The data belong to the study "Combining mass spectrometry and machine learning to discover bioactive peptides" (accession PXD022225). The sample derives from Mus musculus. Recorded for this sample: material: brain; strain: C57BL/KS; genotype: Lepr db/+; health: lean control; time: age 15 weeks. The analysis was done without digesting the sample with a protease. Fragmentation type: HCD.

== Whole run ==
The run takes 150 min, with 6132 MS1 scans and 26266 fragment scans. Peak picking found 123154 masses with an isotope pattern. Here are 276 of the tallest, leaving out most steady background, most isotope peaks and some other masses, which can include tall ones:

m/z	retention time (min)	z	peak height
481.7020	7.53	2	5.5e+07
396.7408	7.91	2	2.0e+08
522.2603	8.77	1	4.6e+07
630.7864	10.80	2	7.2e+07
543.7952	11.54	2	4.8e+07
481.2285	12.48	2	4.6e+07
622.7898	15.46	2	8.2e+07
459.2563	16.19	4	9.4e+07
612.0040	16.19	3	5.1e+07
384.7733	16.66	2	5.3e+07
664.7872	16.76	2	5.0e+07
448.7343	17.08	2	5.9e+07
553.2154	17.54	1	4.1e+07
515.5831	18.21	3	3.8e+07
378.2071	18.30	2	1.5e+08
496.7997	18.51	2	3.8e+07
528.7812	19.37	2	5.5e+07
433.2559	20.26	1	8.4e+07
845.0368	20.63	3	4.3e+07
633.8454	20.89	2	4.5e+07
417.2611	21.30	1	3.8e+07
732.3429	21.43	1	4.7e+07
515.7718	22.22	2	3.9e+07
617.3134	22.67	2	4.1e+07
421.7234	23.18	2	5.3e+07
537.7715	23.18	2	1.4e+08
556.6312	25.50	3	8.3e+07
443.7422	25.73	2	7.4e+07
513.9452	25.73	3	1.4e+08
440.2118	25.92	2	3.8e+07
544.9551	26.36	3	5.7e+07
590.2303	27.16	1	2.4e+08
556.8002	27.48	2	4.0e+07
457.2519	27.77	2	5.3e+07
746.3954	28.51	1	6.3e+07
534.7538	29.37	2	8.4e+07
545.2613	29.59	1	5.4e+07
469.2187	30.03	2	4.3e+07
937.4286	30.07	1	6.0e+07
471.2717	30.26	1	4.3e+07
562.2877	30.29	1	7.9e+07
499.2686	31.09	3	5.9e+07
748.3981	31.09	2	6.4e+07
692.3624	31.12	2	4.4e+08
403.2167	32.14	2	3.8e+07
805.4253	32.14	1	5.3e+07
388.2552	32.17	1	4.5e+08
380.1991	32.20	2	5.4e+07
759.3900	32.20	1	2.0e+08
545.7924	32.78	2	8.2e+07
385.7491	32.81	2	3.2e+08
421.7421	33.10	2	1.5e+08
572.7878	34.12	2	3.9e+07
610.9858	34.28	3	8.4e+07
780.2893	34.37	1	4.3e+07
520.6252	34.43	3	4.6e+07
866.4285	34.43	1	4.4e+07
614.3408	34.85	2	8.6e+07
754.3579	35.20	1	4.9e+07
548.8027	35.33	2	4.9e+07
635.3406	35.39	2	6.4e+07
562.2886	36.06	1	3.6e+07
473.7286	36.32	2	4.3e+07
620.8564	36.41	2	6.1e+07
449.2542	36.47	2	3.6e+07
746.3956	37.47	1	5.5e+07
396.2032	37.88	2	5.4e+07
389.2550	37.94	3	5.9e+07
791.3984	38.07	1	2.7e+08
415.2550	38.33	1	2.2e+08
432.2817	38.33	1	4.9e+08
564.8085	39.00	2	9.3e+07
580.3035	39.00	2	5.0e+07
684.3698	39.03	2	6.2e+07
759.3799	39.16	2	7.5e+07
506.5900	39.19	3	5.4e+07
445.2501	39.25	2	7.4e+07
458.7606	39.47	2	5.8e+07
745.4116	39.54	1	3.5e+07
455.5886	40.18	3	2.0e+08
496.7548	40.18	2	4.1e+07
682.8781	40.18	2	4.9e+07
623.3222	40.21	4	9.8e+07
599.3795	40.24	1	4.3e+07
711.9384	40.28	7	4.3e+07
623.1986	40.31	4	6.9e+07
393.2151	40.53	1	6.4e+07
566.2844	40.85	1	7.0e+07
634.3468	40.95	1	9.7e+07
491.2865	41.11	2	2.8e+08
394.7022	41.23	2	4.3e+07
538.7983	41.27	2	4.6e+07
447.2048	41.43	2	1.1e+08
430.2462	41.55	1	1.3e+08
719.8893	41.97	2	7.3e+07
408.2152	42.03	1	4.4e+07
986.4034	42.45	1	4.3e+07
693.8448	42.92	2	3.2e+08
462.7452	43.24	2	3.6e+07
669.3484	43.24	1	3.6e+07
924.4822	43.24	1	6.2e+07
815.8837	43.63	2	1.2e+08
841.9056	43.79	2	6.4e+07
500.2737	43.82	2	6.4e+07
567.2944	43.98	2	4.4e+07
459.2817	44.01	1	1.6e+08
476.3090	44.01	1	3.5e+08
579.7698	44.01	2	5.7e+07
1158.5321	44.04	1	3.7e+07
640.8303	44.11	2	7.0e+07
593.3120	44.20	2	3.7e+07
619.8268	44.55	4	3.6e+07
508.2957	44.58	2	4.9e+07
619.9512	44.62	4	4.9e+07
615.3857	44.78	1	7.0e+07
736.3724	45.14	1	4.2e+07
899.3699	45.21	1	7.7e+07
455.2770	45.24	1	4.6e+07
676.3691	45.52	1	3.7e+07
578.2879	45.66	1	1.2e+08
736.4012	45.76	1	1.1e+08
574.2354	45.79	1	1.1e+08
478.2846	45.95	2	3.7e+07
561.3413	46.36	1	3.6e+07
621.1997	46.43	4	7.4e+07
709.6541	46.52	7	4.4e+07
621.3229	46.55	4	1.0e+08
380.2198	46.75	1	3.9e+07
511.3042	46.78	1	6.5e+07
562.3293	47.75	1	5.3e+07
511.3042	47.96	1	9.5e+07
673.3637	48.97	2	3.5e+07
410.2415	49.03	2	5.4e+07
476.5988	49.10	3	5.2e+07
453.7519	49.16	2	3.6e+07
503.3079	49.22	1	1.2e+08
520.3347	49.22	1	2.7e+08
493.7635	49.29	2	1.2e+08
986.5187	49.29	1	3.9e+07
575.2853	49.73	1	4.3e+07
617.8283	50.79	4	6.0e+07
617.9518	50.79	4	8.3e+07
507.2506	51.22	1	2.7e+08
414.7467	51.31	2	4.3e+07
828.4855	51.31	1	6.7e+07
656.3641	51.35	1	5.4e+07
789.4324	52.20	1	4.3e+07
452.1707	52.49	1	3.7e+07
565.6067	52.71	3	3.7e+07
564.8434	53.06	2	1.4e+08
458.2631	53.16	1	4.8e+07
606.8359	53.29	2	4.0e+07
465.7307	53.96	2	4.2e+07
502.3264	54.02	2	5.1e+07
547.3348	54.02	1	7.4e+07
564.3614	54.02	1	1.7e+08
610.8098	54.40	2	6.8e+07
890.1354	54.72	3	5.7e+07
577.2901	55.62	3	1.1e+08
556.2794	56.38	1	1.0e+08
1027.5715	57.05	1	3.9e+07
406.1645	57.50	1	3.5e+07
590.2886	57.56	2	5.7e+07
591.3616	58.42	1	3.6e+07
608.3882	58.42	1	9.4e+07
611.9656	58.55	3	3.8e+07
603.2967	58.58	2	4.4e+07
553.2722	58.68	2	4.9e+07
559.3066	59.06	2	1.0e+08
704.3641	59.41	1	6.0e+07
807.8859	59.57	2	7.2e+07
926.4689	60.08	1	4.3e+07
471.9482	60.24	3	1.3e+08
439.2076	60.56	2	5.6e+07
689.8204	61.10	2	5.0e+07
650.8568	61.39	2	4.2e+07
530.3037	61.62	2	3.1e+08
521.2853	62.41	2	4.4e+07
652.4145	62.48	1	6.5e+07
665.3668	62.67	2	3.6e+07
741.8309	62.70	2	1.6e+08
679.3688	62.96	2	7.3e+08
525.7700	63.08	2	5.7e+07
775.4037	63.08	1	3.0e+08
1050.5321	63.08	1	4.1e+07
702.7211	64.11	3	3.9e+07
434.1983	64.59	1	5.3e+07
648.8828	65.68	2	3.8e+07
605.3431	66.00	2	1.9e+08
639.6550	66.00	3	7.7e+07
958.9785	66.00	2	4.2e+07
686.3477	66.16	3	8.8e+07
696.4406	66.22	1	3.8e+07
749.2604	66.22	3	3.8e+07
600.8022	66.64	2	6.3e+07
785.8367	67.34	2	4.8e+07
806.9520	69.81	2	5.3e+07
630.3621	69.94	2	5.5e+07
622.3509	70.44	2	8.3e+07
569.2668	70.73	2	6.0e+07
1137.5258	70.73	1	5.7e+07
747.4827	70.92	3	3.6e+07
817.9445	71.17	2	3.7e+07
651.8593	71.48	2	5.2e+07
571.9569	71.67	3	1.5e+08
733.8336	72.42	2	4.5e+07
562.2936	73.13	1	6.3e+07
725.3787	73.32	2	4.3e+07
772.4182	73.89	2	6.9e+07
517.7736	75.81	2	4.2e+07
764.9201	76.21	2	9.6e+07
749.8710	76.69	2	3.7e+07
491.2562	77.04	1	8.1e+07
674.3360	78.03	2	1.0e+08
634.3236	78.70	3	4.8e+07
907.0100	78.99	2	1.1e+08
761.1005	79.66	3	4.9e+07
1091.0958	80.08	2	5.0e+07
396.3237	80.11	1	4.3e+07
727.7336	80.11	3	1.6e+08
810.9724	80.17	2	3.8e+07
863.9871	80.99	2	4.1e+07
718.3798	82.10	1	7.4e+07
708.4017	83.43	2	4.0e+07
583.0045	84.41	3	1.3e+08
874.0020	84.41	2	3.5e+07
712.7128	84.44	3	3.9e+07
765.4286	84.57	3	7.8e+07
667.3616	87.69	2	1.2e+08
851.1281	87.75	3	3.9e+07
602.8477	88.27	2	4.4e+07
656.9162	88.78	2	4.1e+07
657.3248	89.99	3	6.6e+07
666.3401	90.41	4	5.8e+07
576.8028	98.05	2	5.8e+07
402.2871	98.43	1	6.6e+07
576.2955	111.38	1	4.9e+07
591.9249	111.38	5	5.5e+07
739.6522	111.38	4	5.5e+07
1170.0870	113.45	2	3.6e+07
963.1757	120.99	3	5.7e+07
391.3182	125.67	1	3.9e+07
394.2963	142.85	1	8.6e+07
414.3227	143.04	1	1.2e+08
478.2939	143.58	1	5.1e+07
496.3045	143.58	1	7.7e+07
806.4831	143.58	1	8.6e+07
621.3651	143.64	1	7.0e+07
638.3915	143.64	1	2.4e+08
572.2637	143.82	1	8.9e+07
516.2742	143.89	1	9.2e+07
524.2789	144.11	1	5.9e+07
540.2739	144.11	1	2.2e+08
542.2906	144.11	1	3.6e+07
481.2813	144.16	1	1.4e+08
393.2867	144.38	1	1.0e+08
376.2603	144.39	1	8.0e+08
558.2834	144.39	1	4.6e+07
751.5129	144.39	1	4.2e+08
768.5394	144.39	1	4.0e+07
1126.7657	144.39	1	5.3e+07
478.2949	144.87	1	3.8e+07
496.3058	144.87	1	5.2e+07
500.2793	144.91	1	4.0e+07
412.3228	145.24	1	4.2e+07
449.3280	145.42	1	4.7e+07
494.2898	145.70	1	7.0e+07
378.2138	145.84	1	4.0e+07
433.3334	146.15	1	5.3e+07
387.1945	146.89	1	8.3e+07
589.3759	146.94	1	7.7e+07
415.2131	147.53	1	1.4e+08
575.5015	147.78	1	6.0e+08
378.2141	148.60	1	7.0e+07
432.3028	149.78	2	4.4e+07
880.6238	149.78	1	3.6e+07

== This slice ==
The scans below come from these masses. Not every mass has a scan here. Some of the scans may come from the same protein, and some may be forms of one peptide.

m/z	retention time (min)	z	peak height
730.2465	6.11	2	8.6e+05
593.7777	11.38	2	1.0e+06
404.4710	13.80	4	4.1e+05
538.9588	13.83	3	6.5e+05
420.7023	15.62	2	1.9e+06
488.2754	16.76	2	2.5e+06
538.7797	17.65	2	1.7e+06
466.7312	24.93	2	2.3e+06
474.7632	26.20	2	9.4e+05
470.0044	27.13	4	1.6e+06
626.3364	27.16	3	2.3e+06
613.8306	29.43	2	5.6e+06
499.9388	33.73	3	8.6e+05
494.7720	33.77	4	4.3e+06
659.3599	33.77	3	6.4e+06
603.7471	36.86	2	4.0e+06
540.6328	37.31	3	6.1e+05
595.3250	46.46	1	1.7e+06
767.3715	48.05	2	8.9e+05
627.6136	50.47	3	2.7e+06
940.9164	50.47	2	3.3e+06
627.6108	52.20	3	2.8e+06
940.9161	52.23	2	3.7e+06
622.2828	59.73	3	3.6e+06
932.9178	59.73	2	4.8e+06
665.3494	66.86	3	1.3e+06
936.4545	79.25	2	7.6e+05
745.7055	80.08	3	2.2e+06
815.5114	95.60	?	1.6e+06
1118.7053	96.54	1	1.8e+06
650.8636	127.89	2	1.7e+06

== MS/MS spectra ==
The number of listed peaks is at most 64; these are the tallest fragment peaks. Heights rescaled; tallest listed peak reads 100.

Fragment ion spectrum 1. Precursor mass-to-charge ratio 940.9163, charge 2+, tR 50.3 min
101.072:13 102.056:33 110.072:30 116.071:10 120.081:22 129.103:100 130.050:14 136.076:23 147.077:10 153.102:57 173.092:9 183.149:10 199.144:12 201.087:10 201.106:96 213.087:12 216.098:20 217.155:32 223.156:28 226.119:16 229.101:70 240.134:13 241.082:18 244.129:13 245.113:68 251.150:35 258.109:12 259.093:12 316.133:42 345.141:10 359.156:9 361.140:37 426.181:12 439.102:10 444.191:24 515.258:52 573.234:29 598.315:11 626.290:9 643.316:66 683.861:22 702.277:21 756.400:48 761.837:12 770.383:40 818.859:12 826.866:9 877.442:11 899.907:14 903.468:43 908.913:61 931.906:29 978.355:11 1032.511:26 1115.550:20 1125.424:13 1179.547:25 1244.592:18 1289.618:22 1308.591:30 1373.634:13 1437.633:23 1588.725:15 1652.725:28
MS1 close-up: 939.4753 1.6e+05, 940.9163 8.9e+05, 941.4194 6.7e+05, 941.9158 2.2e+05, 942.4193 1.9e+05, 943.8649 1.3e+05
Peptide: PMSQEEM[+15.9949]EFIQRGGPE [0.99]
Source protein: Alpha-ketoglutarate dehydrogenase component 4 (Kgd4, Q9CQX8)
Assigned peaks:
| m/z | ion |
|---|---|
| 101.072 | imm. Q |
| 102.056 | imm. E |
| 120.081 | imm. F |
| 130.050 | y1-H2O+ |
| 201.106 | a2+ |
| 216.098 | internal-SQ |
| 229.101 | b2+ |
| 241.082 | internal-EE-H2O |
| 245.113 | y2+ |
| 258.109 | internal-QE |
| 259.093 | internal-EE |
| 316.133 | b3+ |
| 345.141 | internal-SQE |
| 359.156 | y4+ |
| 426.181 | b4-H2O+ |
| 444.191 | b4+ |
| 515.258 | y5+ |
| 573.234 | b5+ |
| 626.290 | y6-NH3+ |
| 643.316 | y6+ |
| 702.277 | b6+ |
| 756.400 | y7+ |
| 761.837 | b12++ |
| 818.859 | b14++ |
| 826.866 | y14++ |
| 903.468 | y8+ |
| 908.913 | precursor-CH4SO++ |
| 931.906 | precursor-H2O++ |
| 978.355 | b8+ |
| 1032.511 | y9+ |
| 1115.550 | y10-CH4SO+ |
| 1125.424 | b9+ |
| 1179.547 | y10+ |
| 1244.592 | y11-CH4SO+ |
| 1308.591 | y11+ |
| 1373.634 | y12-CH4SO+ |
| 1437.633 | y12+ |
| 1588.725 | y14-CH4SO+ |
| 1652.725 | y14+ |

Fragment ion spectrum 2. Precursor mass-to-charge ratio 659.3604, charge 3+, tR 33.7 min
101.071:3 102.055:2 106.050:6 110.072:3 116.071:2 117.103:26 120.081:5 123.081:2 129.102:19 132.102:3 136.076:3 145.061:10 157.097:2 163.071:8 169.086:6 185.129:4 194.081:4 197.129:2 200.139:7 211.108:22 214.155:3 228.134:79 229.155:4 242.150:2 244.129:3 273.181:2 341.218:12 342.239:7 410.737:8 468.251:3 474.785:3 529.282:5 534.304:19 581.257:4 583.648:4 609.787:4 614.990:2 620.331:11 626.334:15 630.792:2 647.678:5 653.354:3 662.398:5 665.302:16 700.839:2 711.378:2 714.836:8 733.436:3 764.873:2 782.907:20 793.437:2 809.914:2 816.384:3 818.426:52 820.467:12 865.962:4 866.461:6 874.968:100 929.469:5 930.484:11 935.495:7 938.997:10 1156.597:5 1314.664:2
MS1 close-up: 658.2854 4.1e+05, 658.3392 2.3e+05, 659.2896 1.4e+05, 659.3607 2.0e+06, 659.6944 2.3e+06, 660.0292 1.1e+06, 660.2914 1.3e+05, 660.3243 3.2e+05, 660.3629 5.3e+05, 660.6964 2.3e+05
Peptide: VQLAGTRESVDSAKPRVY [0.99]
Source protein: Vasopressin-neurophysin 2-copeptin (Avp, P35455)
Assigned peaks:
| m/z | ion |
|---|---|
| 101.071 | imm. Q |
| 102.055 | imm. E |
| 136.076 | imm. Y |
| 185.129 | internal-LA |
| 200.139 | a2+ |
| 211.108 | b2-NH3+ |
| 214.155 | internal-QL-CO |
| 228.134 | b2+ |
| 242.150 | internal-QL |
| 341.218 | b3+ |
| 410.737 | y7++ |
| 468.251 | y8++ |
| 534.304 | y4+ |
| 583.648 | y16+++ |
| 626.334 | y17+++ |
| 653.354 | precursor-H2O+++ |
| 662.398 | y5+ |
| 733.436 | y6+ |
| 782.907 | y14++ |
| 809.914 | y15-NH3++ |
| 818.426 | y15++ |
| 820.467 | y7+ |
| 865.962 | y16-H2O++ |
| 866.461 | y16-NH3++ |
| 874.968 | y16++ |
| 930.484 | y17-NH3++ |
| 935.495 | y8+ |
| 938.997 | y17++ |
| 1156.597 | b11+ |
| 1314.664 | b13+ |

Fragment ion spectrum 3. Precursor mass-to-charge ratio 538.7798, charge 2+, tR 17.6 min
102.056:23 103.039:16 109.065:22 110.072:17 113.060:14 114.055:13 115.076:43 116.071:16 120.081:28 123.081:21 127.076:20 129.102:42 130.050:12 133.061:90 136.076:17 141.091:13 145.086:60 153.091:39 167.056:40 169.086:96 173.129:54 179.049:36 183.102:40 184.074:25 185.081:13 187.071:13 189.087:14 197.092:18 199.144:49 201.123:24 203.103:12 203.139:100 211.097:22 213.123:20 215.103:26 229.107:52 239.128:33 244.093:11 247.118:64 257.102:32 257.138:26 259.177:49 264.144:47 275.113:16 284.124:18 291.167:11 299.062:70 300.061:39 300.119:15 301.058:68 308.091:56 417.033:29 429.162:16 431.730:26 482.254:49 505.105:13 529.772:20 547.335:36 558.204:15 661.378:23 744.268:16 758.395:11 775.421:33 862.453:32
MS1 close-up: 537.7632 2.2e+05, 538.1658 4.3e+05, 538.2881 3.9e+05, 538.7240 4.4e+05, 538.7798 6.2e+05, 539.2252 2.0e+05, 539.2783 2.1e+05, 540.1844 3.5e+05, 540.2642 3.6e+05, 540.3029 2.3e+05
Peptide: no confident match

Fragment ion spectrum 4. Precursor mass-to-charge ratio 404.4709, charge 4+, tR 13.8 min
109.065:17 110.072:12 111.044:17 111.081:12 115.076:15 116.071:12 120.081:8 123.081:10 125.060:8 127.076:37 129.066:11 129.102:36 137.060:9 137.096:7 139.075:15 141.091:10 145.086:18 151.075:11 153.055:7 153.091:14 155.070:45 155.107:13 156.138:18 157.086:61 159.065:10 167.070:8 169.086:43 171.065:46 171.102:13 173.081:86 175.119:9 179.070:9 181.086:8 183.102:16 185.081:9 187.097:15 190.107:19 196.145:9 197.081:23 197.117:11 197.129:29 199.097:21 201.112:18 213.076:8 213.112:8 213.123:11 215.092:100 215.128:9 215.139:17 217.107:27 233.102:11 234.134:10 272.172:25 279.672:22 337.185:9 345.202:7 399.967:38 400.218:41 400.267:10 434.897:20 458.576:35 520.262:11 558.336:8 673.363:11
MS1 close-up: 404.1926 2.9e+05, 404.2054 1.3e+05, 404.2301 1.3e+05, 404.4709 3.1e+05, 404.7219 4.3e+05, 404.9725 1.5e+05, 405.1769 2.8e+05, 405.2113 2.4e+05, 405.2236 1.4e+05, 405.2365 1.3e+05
Peptide: QLAGTRESVDSAKPR [0.99]
Source protein: Vasopressin-neurophysin 2-copeptin (Avp, P35455)
Assigned peaks:
| m/z | ion |
|---|---|
| 175.119 | y1+ |
| 272.172 | y2+ |
| 279.672 | y5++ |
| 337.185 | y6++ |
| 399.967 | precursor-H2O++++ |
| 400.218 | precursor-H2O++++ 13C |
| 400.267 | y3+ |
| 434.897 | y12+++ |
| 458.576 | y13+++ |
| 520.262 | b10-H2O++ |
| 558.336 | y5+ |
| 673.363 | y6+ |

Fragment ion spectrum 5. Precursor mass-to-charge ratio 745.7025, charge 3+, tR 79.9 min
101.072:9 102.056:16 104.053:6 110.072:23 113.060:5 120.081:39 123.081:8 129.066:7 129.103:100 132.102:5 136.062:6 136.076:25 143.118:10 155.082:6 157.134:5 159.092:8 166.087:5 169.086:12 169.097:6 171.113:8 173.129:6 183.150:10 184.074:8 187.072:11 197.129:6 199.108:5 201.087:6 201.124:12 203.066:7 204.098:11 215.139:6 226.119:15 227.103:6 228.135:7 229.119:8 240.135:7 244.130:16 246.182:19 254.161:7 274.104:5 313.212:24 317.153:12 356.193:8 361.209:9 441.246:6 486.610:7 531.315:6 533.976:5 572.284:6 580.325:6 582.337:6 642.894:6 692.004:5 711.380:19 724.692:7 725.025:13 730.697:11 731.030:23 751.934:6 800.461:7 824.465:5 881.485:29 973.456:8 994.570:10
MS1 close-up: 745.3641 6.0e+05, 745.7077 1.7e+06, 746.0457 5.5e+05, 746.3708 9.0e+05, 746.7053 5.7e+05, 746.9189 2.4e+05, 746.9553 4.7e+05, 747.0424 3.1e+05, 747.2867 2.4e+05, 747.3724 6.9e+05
Peptide: TTDDEQYITSVTGLQNLSIH [0.60]
Source protein: NLR family CARD domain-containing protein 4 (Nlrc4, Q3UP24), if the peptide is right
Assigned peaks:
| m/z | ion |
|---|---|
| 101.072 | imm. Q |
| 102.056 | imm. E |
| 110.072 | imm. H |
| 136.076 | imm. Y |
| 356.193 | y3+ |
| 441.246 | y8++ |
| 711.380 | y6+ |
| 824.465 | y7+ |
| 881.485 | y8+ |

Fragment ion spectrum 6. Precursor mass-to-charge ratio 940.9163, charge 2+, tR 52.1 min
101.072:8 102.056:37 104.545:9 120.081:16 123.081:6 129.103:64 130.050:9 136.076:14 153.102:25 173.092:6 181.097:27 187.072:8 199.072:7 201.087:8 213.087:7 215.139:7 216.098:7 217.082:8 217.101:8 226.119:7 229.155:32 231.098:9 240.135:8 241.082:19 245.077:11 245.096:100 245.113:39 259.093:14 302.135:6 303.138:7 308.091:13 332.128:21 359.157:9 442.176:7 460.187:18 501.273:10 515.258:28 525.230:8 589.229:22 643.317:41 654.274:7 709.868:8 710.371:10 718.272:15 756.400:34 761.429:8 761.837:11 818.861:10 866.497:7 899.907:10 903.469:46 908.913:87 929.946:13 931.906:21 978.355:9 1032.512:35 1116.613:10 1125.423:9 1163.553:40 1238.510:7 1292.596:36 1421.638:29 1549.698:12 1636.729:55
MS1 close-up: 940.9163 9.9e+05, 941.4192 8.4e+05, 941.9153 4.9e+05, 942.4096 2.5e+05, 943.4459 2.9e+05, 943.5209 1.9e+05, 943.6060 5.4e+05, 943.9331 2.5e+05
Same precursor as scan 1, but 2 min later. A modification may sit on another residue here, which would move the fragments between the two sites. The peaks in common include that scan's b14++, y2+, y4+, y5+, y6+, y7+, y8+ and y9+.
Peptide: PM[+15.9949]SQEEMEFIQRGGPE [0.99]
Source protein: Alpha-ketoglutarate dehydrogenase component 4 (Kgd4, Q9CQX8)
Assigned peaks:
| m/z | ion |
|---|---|
| 101.072 | imm. Q |
| 102.056 | imm. E |
| 120.081 | imm. F |
| 130.050 | y1-H2O+ |
| 181.097 | b2-CH4SO+ |
| 216.098 | internal-SQ |
| 217.101 | a2+ |
| 231.098 | internal-EE-CO |
| 241.082 | internal-EE-H2O |
| 245.096 | b2+ |
| 245.113 | y2+ |
| 259.093 | internal-EE |
| 302.135 | y3+ |
| 332.128 | b3+ |
| 359.157 | y4+ |
| 442.176 | b4-H2O+ |
| 460.187 | b4+ |
| 515.258 | y5+ |
| 525.230 | b5-CH4SO+ |
| 589.229 | b5+ |
| 643.317 | y6+ |
| 654.274 | b6-CH4SO+ |
| 718.272 | b6+ |
| 756.400 | y7+ |
| 761.837 | b12++ |
| 818.861 | b14++ |
| 903.469 | y8+ |
| 908.913 | precursor-CH4SO++ |
| 931.906 | precursor-H2O++ |
| 978.355 | b8+ |
| 1032.512 | y9+ |
| 1125.423 | b9+ |
| 1163.553 | y10+ |
| 1238.510 | b10+ |
| 1292.596 | y11+ |
| 1421.638 | y12+ |
| 1549.698 | y13+ |

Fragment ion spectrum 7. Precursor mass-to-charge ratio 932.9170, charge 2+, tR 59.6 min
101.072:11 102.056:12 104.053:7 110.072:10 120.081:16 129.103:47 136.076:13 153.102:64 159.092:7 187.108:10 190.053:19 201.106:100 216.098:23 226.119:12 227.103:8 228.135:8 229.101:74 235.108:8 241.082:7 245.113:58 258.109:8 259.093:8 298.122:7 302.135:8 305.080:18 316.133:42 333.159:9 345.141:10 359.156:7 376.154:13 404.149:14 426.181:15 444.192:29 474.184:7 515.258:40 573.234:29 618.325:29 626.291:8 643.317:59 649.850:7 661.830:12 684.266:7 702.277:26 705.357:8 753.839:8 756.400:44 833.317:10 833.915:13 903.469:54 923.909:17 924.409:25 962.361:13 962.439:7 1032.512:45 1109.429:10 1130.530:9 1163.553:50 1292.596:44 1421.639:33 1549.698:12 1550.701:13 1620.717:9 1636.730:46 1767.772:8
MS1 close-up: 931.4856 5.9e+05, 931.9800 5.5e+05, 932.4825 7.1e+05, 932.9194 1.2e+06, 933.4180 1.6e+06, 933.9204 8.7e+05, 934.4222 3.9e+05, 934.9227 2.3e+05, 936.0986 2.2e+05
Compared with scan 1, the neutral mass is about 16.00 Da lighter. Recurring here: that scan's b6+, y2+, y4+, y5+, y6+, y7+, y8+ and y9+. Shifted by that mass, divided by the ion's charge: scan 1's b8+ to 962.361, b9+ to 1109.429, b12++ to 753.839, y10+ to 1163.553, y11+ to 1292.596.
Peptide: PMSQEEMEFIQRGGPE [0.99]
Source protein: Alpha-ketoglutarate dehydrogenase component 4 (Kgd4, Q9CQX8)
Assigned peaks:
| m/z | ion |
|---|---|
| 101.072 | imm. Q |
| 102.056 | imm. E |
| 104.053 | imm. M |
| 120.081 | imm. F |
| 201.106 | a2+ |
| 216.098 | internal-SQ |
| 227.103 | y2-H2O+ |
| 229.101 | b2+ |
| 241.082 | internal-EE-H2O |
| 245.113 | y2+ |
| 258.109 | internal-QE |
| 259.093 | internal-EE |
| 298.122 | b3-H2O+ |
| 302.135 | y3+ |
| 316.133 | b3+ |
| 345.141 | internal-SQE |
| 359.156 | y4+ |
| 426.181 | b4-H2O+ |
| 444.192 | b4+ |
| 474.184 | internal-SQEE |
| 515.258 | y5+ |
| 573.234 | b5+ |
| 626.291 | y6-NH3+ |
| 643.317 | y6+ |
| 684.266 | b6-H2O+ |
| 702.277 | b6+ |
| 753.839 | b12++ |
| 756.400 | y7+ |
| 833.317 | b7+ |
| 903.469 | y8+ |
| 923.909 | precursor-H2O++ |
| 924.409 | precursor-NH3++ |
| 962.361 | b8+ |
| 1032.512 | y9+ |
| 1109.429 | b9+ |
| 1163.553 | y10+ |
| 1292.596 | y11+ |
| 1421.639 | y12+ |
| 1549.698 | y13+ |
| 1550.701 | y13+ 13C |
| 1620.717 | b14+ |
| 1636.730 | y14+ |
| 1767.772 | y15+ |

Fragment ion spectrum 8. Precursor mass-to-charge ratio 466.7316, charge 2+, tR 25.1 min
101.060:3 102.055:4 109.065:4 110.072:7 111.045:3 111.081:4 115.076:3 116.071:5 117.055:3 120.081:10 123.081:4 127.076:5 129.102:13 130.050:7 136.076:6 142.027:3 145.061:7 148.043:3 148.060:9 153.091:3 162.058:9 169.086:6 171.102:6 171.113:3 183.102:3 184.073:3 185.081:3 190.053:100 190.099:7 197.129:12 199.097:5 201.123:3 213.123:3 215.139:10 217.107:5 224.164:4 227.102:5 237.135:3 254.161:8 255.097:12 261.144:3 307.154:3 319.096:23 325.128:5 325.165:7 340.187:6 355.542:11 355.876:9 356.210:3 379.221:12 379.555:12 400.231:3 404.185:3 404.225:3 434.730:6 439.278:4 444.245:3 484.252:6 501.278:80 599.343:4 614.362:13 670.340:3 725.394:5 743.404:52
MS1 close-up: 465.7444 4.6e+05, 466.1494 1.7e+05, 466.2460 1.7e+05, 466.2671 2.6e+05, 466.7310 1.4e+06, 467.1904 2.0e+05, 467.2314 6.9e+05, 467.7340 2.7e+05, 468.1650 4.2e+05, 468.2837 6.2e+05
Peptide: [+42.0106]-M[+15.9949]EITPARG [0.80]
Source protein: General transcription factor IIH subunit 4 (Gtf2h4, O70422), if the peptide is right
Assigned peaks:
| m/z | ion |
|---|---|
| 102.055 | imm. E |
| 162.058 | a1+ |
| 190.053 | b1+ |
| 197.129 | internal-IT-H2O |
| 215.139 | internal-IT |
| 255.097 | b2-CH4SO+ |
| 319.096 | b2+ |
| 400.231 | y4+ |
| 404.185 | a3+ |
| 434.730 | precursor-CH4SO++ |
| 484.252 | y5-NH3+ |
| 501.278 | y5+ |
| 614.362 | y6+ |
| 725.394 | y7-H2O+ |
| 743.404 | y7+ |

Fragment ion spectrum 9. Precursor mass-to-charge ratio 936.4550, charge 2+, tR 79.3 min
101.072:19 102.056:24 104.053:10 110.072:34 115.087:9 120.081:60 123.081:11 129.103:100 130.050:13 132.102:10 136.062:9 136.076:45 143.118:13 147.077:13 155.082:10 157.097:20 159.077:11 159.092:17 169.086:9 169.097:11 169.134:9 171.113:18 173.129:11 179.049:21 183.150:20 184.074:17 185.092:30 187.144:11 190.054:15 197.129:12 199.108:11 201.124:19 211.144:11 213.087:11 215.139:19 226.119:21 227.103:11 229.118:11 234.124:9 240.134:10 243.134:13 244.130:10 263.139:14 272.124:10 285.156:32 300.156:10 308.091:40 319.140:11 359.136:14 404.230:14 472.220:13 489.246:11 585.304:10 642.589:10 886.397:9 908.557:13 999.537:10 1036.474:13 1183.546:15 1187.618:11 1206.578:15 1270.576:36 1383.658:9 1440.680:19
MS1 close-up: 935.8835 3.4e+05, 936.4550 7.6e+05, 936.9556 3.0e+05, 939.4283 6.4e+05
Peptide: IGNFGLSFDESRAQM[+15.9949]AL [0.99]
Source protein: Alpha-N-acetylgalactosaminidase (Naga, Q9QWR8)
Assigned peaks:
| m/z | ion |
|---|---|
| 101.072 | imm. Q |
| 102.056 | imm. E |
| 104.053 | imm. M |
| 120.081 | imm. F |
| 132.102 | y1+ |
| 143.118 | a2+ |
| 171.113 | b2+ |
| 285.156 | b3+ |
| 319.140 | internal-GNF |
| 472.220 | b5-NH3+ |
| 489.246 | b5+ |
| 585.304 | b6-NH3+ |
| 1036.474 | y9+ |
| 1183.546 | y10+ |
| 1206.578 | y11-CH4SO+ |
| 1270.576 | y11+ |
| 1383.658 | y12+ |
| 1440.680 | y13+ |

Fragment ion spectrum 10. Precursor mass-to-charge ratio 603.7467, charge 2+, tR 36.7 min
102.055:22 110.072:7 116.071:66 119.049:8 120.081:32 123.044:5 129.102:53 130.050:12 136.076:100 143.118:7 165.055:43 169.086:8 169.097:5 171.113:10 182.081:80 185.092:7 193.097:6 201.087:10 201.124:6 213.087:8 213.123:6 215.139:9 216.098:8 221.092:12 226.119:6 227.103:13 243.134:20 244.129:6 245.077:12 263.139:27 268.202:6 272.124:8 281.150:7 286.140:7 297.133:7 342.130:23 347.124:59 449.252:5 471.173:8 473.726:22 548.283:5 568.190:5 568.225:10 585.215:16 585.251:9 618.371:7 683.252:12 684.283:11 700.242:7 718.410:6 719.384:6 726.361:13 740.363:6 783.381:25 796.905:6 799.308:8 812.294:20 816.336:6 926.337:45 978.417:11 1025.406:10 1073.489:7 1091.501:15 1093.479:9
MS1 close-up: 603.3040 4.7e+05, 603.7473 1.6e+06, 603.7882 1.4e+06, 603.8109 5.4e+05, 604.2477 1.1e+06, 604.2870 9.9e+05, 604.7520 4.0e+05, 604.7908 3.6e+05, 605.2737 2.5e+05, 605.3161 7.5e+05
Peptide: unidentified

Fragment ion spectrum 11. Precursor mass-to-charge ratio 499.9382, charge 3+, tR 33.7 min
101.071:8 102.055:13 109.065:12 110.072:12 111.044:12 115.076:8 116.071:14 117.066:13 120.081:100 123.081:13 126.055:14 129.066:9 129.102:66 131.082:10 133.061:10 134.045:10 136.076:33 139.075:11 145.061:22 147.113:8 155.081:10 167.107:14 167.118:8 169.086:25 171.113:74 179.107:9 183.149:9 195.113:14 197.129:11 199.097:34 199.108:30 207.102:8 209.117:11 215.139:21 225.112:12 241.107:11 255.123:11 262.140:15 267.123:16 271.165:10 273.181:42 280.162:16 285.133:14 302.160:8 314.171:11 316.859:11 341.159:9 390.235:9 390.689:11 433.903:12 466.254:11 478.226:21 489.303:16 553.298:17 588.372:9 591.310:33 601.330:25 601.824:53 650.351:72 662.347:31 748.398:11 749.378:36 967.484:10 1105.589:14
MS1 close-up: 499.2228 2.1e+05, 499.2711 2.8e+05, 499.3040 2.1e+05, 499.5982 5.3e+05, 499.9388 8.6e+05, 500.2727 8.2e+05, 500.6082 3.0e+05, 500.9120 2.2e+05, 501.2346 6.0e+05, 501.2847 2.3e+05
Peptide: TPPPPYEQVVKDK [0.99]
Source protein: WW domain binding protein VOPP1 (Vopp1, Q8R1C3)
Assigned peaks:
| m/z | ion |
|---|---|
| 101.071 | imm. Q |
| 102.055 | imm. E |
| 129.102 | y1-H2O+ |
| 136.076 | imm. Y |
| 147.113 | y1+ |
| 171.113 | a2+ |
| 199.108 | b2+ |
| 262.140 | y2+ |
| 390.235 | y3+ |
| 433.903 | y11+++ |
| 466.254 | y12+++ |
| 489.303 | y4+ |
| 553.298 | y9++ |
| 588.372 | y5+ |
| 601.824 | y10++ |
| 650.351 | y11++ |
| 1105.589 | y9+ |

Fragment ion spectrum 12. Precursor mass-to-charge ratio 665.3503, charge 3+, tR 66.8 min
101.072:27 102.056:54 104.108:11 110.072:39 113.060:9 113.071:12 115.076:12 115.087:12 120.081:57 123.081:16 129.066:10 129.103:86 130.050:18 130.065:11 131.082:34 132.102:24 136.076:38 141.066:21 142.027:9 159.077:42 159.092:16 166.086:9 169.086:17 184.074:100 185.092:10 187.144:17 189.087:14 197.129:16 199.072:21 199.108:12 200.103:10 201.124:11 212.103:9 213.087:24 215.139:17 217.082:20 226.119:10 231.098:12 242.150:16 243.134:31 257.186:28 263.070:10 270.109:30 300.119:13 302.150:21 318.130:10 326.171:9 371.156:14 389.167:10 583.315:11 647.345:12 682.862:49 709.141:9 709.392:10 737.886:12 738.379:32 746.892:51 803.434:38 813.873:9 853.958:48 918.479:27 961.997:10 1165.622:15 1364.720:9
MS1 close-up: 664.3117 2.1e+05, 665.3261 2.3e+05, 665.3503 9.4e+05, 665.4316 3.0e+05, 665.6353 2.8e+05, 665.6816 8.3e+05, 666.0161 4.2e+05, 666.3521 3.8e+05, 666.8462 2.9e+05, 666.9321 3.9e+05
Peptide: ASETLQAQSEEAKRLLGY [0.90]
Source protein: Pre-mRNA-splicing factor ISY1 homolog (Isy1, Q69ZQ2)
Assigned peaks:
| m/z | ion |
|---|---|
| 101.072 | imm. Q |
| 102.056 | imm. E |
| 131.082 | a2+ |
| 136.076 | imm. Y |
| 141.066 | b2-H2O+ |
| 159.077 | b2+ |
| 270.109 | b3-H2O+ |
| 300.119 | internal-SET-H2O |
| 318.130 | internal-SET |
| 371.156 | b4-H2O+ |
| 389.167 | b4+ |
| 583.315 | y10++ |
| 647.345 | y11++ |
| 682.862 | y12++ |
| 737.886 | y13-H2O++ |
| 738.379 | y13-NH3++ |
| 746.892 | y13++ |
| 803.434 | y14++ |
| 853.958 | y15++ |
| 918.479 | y16++ |
| 961.997 | y17++ |
| 1165.622 | y10+ |
| 1364.720 | y12+ |

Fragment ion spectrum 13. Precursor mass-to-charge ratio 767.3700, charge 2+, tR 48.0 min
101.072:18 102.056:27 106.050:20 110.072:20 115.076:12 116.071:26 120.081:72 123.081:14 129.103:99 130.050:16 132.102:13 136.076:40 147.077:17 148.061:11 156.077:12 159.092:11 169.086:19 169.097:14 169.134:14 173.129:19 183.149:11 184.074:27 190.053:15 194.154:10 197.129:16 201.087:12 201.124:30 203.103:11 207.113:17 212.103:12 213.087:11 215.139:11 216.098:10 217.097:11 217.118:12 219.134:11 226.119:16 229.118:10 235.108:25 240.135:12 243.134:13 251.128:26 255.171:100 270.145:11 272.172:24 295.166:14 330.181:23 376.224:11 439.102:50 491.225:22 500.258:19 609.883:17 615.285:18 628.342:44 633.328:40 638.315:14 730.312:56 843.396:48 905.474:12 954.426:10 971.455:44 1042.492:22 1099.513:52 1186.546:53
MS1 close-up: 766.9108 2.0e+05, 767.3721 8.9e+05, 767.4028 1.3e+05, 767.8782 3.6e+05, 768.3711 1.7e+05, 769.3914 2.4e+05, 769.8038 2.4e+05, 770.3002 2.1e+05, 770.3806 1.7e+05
Peptide: FSLSGAQIDDNNPR [0.99]
Source protein: Dihydropyrimidinase-related protein 1 (Crmp1, P97427)
Assigned peaks:
| m/z | ion |
|---|---|
| 101.072 | imm. Q |
| 120.081 | imm. F |
| 207.113 | a2+ |
| 216.098 | internal-SGA |
| 217.097 | b2-H2O+ |
| 235.108 | b2+ |
| 272.172 | y2+ |
| 330.181 | b3-H2O+ |
| 500.258 | y4+ |
| 615.285 | y5+ |
| 730.312 | y6+ |
| 843.396 | y7+ |
| 954.426 | y8-NH3+ |
| 971.455 | y8+ |
| 1042.492 | y9+ |
| 1099.513 | y10+ |
| 1186.546 | y11+ |

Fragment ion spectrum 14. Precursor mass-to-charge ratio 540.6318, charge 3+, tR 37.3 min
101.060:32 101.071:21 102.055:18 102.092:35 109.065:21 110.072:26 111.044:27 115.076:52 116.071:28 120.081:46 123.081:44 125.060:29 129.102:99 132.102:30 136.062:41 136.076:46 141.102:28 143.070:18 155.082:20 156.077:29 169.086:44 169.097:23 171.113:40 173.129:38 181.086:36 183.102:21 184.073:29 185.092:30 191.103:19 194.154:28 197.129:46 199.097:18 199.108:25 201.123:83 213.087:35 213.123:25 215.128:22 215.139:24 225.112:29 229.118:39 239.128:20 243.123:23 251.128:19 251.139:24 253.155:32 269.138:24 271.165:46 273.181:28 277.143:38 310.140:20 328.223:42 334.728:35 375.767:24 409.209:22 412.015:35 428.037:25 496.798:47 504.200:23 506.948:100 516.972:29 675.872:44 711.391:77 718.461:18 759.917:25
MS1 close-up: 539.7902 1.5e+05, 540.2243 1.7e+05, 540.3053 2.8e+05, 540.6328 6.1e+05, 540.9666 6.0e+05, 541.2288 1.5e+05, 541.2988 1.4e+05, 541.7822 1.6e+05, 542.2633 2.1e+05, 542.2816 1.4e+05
Peptide: TPASAQTAAKREIYL [0.90]
Source protein: Protocadherin 1 (Pcdh1, F7BJK1)
Assigned peaks:
| m/z | ion |
|---|---|
| 101.071 | imm. Q |
| 102.055 | imm. E |
| 132.102 | y1+ |
| 136.076 | imm. Y |
| 171.113 | a2+ |
| 199.108 | b2+ |
| 506.948 | y14+++ |
| 675.872 | y12++ |
| 711.391 | y13++ |
| 759.917 | y14++ |

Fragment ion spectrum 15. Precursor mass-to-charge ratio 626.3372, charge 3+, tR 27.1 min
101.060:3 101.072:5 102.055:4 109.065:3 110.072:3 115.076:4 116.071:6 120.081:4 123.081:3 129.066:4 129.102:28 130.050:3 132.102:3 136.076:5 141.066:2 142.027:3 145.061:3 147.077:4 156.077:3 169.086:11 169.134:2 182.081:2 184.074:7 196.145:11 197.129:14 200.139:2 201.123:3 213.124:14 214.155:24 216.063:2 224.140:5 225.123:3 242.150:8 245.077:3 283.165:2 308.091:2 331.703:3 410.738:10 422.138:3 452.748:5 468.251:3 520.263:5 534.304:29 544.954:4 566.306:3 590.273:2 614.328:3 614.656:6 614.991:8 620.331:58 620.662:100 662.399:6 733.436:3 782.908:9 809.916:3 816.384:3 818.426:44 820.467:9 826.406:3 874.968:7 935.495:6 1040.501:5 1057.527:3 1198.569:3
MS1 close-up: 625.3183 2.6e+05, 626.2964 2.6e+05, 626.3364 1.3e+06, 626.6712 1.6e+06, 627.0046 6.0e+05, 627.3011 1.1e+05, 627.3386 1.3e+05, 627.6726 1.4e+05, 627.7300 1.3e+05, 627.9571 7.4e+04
Compared with scan 2, this peptide measures about 99.07 Da lighter. The peaks in common include scan 2's y6+, y7+, y7++, y8+, y8++, y14++, y15++ and y16++. Shifted by that mass: that scan's b3+ to 242.150 (b2+ here), b11+ to 1057.527 (b10+ here).
Peptide: QLAGTRESVDSAKPRVY [0.99]
Source protein: Vasopressin-neurophysin 2-copeptin (Avp, P35455)
Assigned peaks:
| m/z | ion |
|---|---|
| 101.072 | a1+ |
| 102.055 | imm. E |
| 129.066 | internal-AG |
| 136.076 | imm. Y |
| 182.081 | y1+ |
| 200.139 | internal-AK |
| 214.155 | a2+ |
| 224.140 | b2-H2O+ |
| 225.123 | b2-NH3+ |
| 242.150 | b2+ |
| 331.703 | y5++ |
| 410.738 | y7++ |
| 468.251 | y8++ |
| 520.263 | b10-H2O++ |
| 534.304 | y4+ |
| 620.331 | precursor-H2O+++ |
| 620.662 | precursor-NH3+++ |
| 662.399 | y5+ |
| 733.436 | y6+ |
| 782.908 | y14++ |
| 809.916 | y15-NH3++ |
| 818.426 | y15++ |
| 820.467 | y7+ |
| 826.406 | b8-NH3+ |
| 874.968 | y16++ |
| 935.495 | y8+ |
| 1040.501 | b10-NH3+ |
| 1057.527 | b10+ |
| 1198.569 | b12-NH3+ |

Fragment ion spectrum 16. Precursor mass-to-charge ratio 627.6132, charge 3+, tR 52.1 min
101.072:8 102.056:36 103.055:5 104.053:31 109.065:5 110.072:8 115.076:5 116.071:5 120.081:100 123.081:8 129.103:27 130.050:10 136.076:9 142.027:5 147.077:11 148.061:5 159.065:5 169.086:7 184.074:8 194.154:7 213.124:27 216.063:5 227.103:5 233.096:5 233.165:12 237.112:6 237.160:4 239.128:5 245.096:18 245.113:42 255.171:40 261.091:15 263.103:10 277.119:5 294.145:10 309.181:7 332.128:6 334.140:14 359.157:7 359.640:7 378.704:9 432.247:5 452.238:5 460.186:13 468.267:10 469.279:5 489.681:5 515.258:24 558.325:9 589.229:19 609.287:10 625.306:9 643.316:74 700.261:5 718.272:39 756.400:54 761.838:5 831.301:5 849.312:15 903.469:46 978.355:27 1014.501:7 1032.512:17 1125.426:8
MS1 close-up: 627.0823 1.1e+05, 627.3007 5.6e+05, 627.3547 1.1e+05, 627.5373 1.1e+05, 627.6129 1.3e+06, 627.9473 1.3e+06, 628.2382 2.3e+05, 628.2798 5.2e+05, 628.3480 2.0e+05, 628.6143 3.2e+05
The same neutral mass as scan 1, at another charge, but 2 min later. A modification may sit on another residue here, which would move the fragments between the two sites. Shared peaks include scan 1's b12++, y2+, y4+, y5+, y6+, y7+, y8+ and y9+.
Peptide: PM[+15.9949]SQEEMEFIQRGGPE [0.99]
Source protein: Alpha-ketoglutarate dehydrogenase component 4 (Kgd4, Q9CQX8)
Assigned peaks:
| m/z | ion |
|---|---|
| 101.072 | imm. Q |
| 102.056 | imm. E |
| 104.053 | imm. M |
| 120.081 | imm. F |
| 130.050 | y1-H2O+ |
| 148.061 | y1+ |
| 227.103 | y2-H2O+ |
| 233.096 | internal-EM-CO |
| 245.096 | b2+ |
| 245.113 | y2+ |
| 261.091 | internal-EM |
| 277.119 | internal-EF |
| 332.128 | b3+ |
| 359.157 | y4+ |
| 378.704 | y7++ |
| 452.238 | y8++ |
| 460.186 | b4+ |
| 515.258 | y5+ |
| 589.229 | b5+ |
| 625.306 | y6-H2O+ |
| 643.316 | y6+ |
| 700.261 | b6-H2O+ |
| 718.272 | b6+ |
| 756.400 | y7+ |
| 761.838 | b12++ |
| 831.301 | b7-H2O+ |
| 849.312 | b7+ |
| 903.469 | y8+ |
| 978.355 | b8+ |
| 1014.501 | y9-H2O+ |
| 1032.512 | y9+ |
| 1125.426 | b9+ |

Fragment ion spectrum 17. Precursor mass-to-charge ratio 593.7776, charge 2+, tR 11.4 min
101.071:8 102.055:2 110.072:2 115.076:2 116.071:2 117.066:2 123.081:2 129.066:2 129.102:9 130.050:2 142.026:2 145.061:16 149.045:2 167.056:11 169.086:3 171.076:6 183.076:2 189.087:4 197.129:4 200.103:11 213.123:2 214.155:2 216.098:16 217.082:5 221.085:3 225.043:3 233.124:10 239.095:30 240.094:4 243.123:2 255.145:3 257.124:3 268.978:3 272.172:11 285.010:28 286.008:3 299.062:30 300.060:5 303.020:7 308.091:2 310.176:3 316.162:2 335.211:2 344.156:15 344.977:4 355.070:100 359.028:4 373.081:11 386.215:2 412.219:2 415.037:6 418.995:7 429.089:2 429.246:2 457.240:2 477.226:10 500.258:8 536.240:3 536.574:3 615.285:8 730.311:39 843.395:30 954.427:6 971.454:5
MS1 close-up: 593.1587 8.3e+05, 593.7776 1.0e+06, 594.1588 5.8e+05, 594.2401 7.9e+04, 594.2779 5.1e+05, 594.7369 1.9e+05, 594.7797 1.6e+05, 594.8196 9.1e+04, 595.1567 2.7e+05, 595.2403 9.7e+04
Compared with scan 13, the neutral mass is about 347.18 Da lighter. The peaks in common include scan 13's y2+, y4+, y5+, y6+, y7+ and y8+.
Peptide: SGAQIDDNNPR [0.99]
Source protein: Dihydropyrimidinase-related protein 1 (Crmp1, P97427)
Assigned peaks:
| m/z | ion |
|---|---|
| 101.071 | imm. Q |
| 117.066 | a2+ |
| 145.061 | b2+ |
| 216.098 | b3+ |
| 255.145 | y2-NH3+ |
| 257.124 | internal-GAQ |
| 272.172 | y2+ |
| 316.162 | a4+ |
| 344.156 | b4+ |
| 386.215 | y3+ |
| 429.246 | a5+ |
| 457.240 | b5+ |
| 477.226 | y8-H2O++ |
| 500.258 | y4+ |
| 615.285 | y5+ |
| 730.311 | y6+ |
| 843.395 | y7+ |
| 954.427 | y8-NH3+ |
| 971.454 | y8+ |

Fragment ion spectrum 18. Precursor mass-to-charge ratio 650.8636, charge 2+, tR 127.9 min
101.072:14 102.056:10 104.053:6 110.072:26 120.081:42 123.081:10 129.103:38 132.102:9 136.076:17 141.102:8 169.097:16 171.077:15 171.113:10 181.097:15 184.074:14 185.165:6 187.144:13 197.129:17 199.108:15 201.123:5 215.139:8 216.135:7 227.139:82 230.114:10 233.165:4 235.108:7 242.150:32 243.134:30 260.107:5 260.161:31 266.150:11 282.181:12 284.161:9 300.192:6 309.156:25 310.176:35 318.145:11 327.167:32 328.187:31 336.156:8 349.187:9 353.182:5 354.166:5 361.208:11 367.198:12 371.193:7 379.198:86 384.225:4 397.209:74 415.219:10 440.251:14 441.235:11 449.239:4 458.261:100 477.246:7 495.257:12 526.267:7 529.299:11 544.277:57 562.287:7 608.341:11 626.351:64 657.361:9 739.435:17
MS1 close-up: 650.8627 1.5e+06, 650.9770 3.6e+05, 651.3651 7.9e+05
Peptide: [+42.0106]-ALTSFLPAPTQL [0.99]
Source protein: SNW domain-containing protein 1 (Snw1, Q9CSN1)
Assigned peaks:
| m/z | ion |
|---|---|
| 101.072 | imm. Q |
| 120.081 | imm. F |
| 132.102 | y1+ |
| 141.102 | internal-PA-CO |
| 169.097 | internal-PA |
| 171.113 | internal-PT-CO |
| 181.097 | internal-PT-H2O |
| 187.144 | internal-LT-CO |
| 197.129 | internal-LT-H2O |
| 199.108 | internal-PT |
| 215.139 | internal-LT |
| 227.139 | b2+ |
| 230.114 | internal-TQ |
| 235.108 | internal-SF |
| 242.150 | y2-H2O+ |
| 243.134 | y2-NH3+ |
| 260.161 | y2+ |
| 266.150 | internal-PAP |
| 282.181 | internal-LPA |
| 300.192 | a3+ |
| 309.156 | internal-PTQ-H2O |
| 310.176 | b3-H2O+ |
| 318.145 | internal-TSF-H2O |
| 327.167 | internal-PTQ |
| 328.187 | b3+ |
| 336.156 | internal-TSF |
| 361.208 | y3+ |
| 367.198 | internal-PAPT |
| 397.209 | b4-H2O+ |
| 415.219 | b4+ |
| 440.251 | y4-H2O+ |
| 441.235 | y4-NH3+ |
| 449.239 | internal-LTSF |
| 458.261 | y4+ |
| 495.257 | internal-PAPTQ |
| 529.299 | y5+ |
| 544.277 | b5-H2O+ |
| 562.287 | b5+ |
| 608.341 | y6-H2O+ |
| 626.351 | y6+ |
| 657.361 | b6-H2O+ |
| 739.435 | y7+ |

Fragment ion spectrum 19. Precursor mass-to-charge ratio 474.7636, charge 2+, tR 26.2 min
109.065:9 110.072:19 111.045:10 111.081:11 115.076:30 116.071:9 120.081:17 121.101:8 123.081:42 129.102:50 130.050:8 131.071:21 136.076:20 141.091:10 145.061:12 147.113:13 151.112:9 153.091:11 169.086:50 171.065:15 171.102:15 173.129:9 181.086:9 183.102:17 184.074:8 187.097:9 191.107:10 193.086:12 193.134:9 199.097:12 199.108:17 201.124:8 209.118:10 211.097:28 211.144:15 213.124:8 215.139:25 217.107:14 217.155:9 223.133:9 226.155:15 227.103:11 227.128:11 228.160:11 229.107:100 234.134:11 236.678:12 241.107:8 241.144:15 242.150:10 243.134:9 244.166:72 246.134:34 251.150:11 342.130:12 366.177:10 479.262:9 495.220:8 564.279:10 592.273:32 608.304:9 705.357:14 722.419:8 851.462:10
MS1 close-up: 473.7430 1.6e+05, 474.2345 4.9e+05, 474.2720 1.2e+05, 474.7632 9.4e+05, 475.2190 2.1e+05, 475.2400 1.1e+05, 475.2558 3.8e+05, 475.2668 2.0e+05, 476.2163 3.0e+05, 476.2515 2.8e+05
Peptide: PEDIHIPK [0.99]
Source protein: Succinyl-CoA:3-ketoacid coenzyme A transferase 1, mitochondrial (Oxct1, Q9D0K2)
Assigned peaks:
| m/z | ion |
|---|---|
| 110.072 | imm. H |
| 129.102 | y1-H2O+ |
| 147.113 | y1+ |
| 199.108 | a2+ |
| 226.155 | y2-H2O+ |
| 227.103 | b2+ |
| 244.166 | y2+ |
| 342.130 | b3+ |
| 564.279 | a5+ |
| 592.273 | b5+ |
| 705.357 | b6+ |
| 722.419 | y6+ |
| 851.462 | y7+ |

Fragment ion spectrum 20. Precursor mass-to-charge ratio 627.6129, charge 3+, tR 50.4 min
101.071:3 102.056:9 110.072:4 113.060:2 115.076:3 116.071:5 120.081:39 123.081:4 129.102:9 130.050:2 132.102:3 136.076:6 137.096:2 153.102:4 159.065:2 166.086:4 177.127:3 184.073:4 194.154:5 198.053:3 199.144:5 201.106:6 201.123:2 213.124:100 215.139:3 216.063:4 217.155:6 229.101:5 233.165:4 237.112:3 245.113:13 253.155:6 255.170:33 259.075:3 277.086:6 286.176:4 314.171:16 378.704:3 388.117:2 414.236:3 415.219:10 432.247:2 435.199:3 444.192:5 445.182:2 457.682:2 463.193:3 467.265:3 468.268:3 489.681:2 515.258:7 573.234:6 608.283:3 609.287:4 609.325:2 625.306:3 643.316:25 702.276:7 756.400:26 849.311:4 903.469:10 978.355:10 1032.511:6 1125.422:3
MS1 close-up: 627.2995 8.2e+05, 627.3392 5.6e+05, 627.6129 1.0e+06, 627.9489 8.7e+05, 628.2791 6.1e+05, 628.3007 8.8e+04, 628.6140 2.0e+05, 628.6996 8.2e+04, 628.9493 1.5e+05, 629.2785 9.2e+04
Same precursor as scan 16, but 2 min earlier. A modification may sit on another residue here, which would move the fragments between the two sites. The peaks in common include scan 16's b9+, y2+, y5+, y6+, y7+, y7++, y8+ and y9+.
Peptide: PMSQEEM[+15.9949]EFIQRGGPE [0.99]
Source protein: Alpha-ketoglutarate dehydrogenase component 4 (Kgd4, Q9CQX8)
Assigned peaks:
| m/z | ion |
|---|---|
| 101.071 | imm. Q |
| 102.056 | imm. E |
| 120.081 | imm. F |
| 130.050 | y1-H2O+ |
| 201.106 | a2+ |
| 229.101 | b2+ |
| 245.113 | y2+ |
| 378.704 | y7++ |
| 444.192 | b4+ |
| 515.258 | y5+ |
| 573.234 | b5+ |
| 625.306 | y6-H2O+ |
| 643.316 | y6+ |
| 702.276 | b6+ |
| 756.400 | y7+ |
| 849.311 | b7+ |
| 903.469 | y8+ |
| 978.355 | b8+ |
| 1032.511 | y9+ |
| 1125.422 | b9+ |

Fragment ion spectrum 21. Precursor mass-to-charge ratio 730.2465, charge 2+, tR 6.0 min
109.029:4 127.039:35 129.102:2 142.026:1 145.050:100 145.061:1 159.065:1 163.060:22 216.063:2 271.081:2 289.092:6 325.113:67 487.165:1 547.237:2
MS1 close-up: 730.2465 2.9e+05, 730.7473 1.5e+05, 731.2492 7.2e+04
Peptide: no reliable match

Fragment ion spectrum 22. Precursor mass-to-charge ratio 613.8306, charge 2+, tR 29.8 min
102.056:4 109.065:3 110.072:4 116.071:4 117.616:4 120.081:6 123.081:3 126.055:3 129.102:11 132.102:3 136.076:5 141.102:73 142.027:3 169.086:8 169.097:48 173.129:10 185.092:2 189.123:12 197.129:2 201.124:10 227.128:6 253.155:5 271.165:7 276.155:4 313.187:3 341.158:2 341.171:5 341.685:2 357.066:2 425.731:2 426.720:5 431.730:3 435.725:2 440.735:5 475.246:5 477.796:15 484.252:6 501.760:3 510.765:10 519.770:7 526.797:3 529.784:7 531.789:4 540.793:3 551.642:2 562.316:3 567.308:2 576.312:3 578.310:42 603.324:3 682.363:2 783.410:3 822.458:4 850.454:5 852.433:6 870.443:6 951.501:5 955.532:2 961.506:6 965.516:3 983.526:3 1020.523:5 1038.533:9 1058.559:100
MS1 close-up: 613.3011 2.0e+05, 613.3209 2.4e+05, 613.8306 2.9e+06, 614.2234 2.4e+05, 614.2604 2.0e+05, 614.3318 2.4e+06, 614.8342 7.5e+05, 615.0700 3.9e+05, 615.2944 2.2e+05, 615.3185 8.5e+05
Peptide: APPGGRSNITSLG [0.99]
Source protein: Dihydropyrimidinase-related protein 1 (Crmp1, P97427)
Assigned peaks:
| m/z | ion |
|---|---|
| 141.102 | a2+ |
| 169.097 | b2+ |
| 173.129 | internal-SL-CO |
| 189.123 | y2+ |
| 201.124 | internal-SL |
| 276.155 | y3+ |
| 425.731 | b9++ |
| 510.765 | b11-H2O++ |
| 519.770 | b11++ |
| 529.784 | y11++ |
| 567.308 | b12-H2O++ |
| 576.312 | b12++ |
| 578.310 | y12++ |
| 822.458 | a9+ |
| 850.454 | b9+ |
| 951.501 | b10+ |
| 961.506 | y10+ |
| 1020.523 | b11-H2O+ |
| 1038.533 | b11+ |
| 1058.559 | y11+ |

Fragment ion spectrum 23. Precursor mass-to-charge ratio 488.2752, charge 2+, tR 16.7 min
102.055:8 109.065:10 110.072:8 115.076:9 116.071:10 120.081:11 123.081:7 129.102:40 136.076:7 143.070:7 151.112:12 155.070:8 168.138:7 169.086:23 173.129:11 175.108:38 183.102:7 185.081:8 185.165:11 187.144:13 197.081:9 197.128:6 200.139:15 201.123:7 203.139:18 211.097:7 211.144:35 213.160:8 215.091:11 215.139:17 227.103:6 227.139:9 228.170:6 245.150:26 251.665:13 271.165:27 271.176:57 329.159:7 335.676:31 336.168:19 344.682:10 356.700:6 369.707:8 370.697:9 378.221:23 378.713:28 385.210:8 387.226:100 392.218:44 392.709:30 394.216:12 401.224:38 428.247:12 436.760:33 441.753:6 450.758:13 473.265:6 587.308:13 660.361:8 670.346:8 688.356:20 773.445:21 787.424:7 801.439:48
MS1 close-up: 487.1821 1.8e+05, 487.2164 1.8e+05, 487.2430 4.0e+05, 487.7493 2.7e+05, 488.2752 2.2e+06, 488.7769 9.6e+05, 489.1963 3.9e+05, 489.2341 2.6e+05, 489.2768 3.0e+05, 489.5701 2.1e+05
Peptide: RKGMNTLVG [0.85]
Assigned peaks:
| m/z | ion |
|---|---|
| 175.108 | y2+ |
| 335.676 | b6-H2O++ |
| 336.168 | b6-NH3++ |
| 344.682 | b6++ |
| 392.218 | b7-H2O++ |
| 392.709 | b7-NH3++ |
| 401.224 | b7++ |
| 441.753 | b8-H2O++ |
| 450.758 | b8++ |
| 473.265 | b4+ |
| 587.308 | b5+ |
| 660.361 | a6+ |
| 670.346 | b6-H2O+ |
| 688.356 | b6+ |
| 773.445 | a7+ |
| 801.439 | b7+ |

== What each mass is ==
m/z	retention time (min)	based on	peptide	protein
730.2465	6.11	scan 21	unknown	-
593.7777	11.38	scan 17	SGAQIDDNNPR	Crmp1
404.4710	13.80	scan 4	QLAGTRESVDSAKPR	Avp
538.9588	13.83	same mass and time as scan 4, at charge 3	QLAGTRESVDSAKPR	Avp
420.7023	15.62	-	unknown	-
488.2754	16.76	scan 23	RKGMNTLVG	-
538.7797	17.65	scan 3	unknown	-
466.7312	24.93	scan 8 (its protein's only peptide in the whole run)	[+42.0106]-M[+15.9949]EITPARG (uncertain)	Gtf2h4, if the peptide is right (rests on one peptide)
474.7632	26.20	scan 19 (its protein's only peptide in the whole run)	PEDIHIPK	Oxct1 (rests on one peptide)
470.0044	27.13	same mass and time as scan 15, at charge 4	QLAGTRESVDSAKPRVY	Avp
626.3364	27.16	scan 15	QLAGTRESVDSAKPRVY	Avp
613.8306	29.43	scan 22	APPGGRSNITSLG	Crmp1
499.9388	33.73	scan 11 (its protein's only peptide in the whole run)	TPPPPYEQVVKDK	Vopp1 (rests on one peptide)
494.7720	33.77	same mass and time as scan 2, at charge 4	VQLAGTRESVDSAKPRVY	Avp
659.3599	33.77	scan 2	VQLAGTRESVDSAKPRVY	Avp
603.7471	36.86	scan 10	unknown	-
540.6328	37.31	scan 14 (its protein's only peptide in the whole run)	TPASAQTAAKREIYL	Pcdh1 (rests on one peptide)
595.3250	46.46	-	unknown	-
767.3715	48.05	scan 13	FSLSGAQIDDNNPR	Crmp1
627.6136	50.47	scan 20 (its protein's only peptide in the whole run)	PMSQEEM[+15.9949]EFIQRGGPE	Kgd4 (rests on one peptide)
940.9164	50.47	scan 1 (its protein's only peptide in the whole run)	PMSQEEM[+15.9949]EFIQRGGPE	Kgd4 (rests on one peptide)
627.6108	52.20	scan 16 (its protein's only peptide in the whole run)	PM[+15.9949]SQEEMEFIQRGGPE	Kgd4 (rests on one peptide)
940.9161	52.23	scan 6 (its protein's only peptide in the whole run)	PM[+15.9949]SQEEMEFIQRGGPE	Kgd4 (rests on one peptide)
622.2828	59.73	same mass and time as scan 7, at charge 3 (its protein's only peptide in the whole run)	PMSQEEMEFIQRGGPE	Kgd4 (rests on one peptide)
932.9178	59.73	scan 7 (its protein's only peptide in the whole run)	PMSQEEMEFIQRGGPE	Kgd4 (rests on one peptide)
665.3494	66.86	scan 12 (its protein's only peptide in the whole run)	ASETLQAQSEEAKRLLGY	Isy1 (rests on one peptide)
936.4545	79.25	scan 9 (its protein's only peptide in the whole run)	IGNFGLSFDESRAQM[+15.9949]AL	Naga (rests on one peptide)
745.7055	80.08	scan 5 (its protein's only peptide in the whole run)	TTDDEQYITSVTGLQNLSIH (uncertain)	Nlrc4, if the peptide is right (rests on one peptide)
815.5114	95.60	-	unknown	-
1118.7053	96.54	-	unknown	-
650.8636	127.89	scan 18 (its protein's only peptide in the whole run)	[+42.0106]-ALTSFLPAPTQL	Snw1 (rests on one peptide)

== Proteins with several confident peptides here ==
- Scans 2, 4 and 15: 3 peptides of Vasopressin-neurophysin 2-copeptin (Avp, P35455). These scans cover residues 151-168 of its 168 residues.
- Scans 13, 17 and 22: 3 peptides of Dihydropyrimidinase-related protein 1 (Crmp1, P97427). These scans cover residues 539-552 and 560-572 of its 572 residues.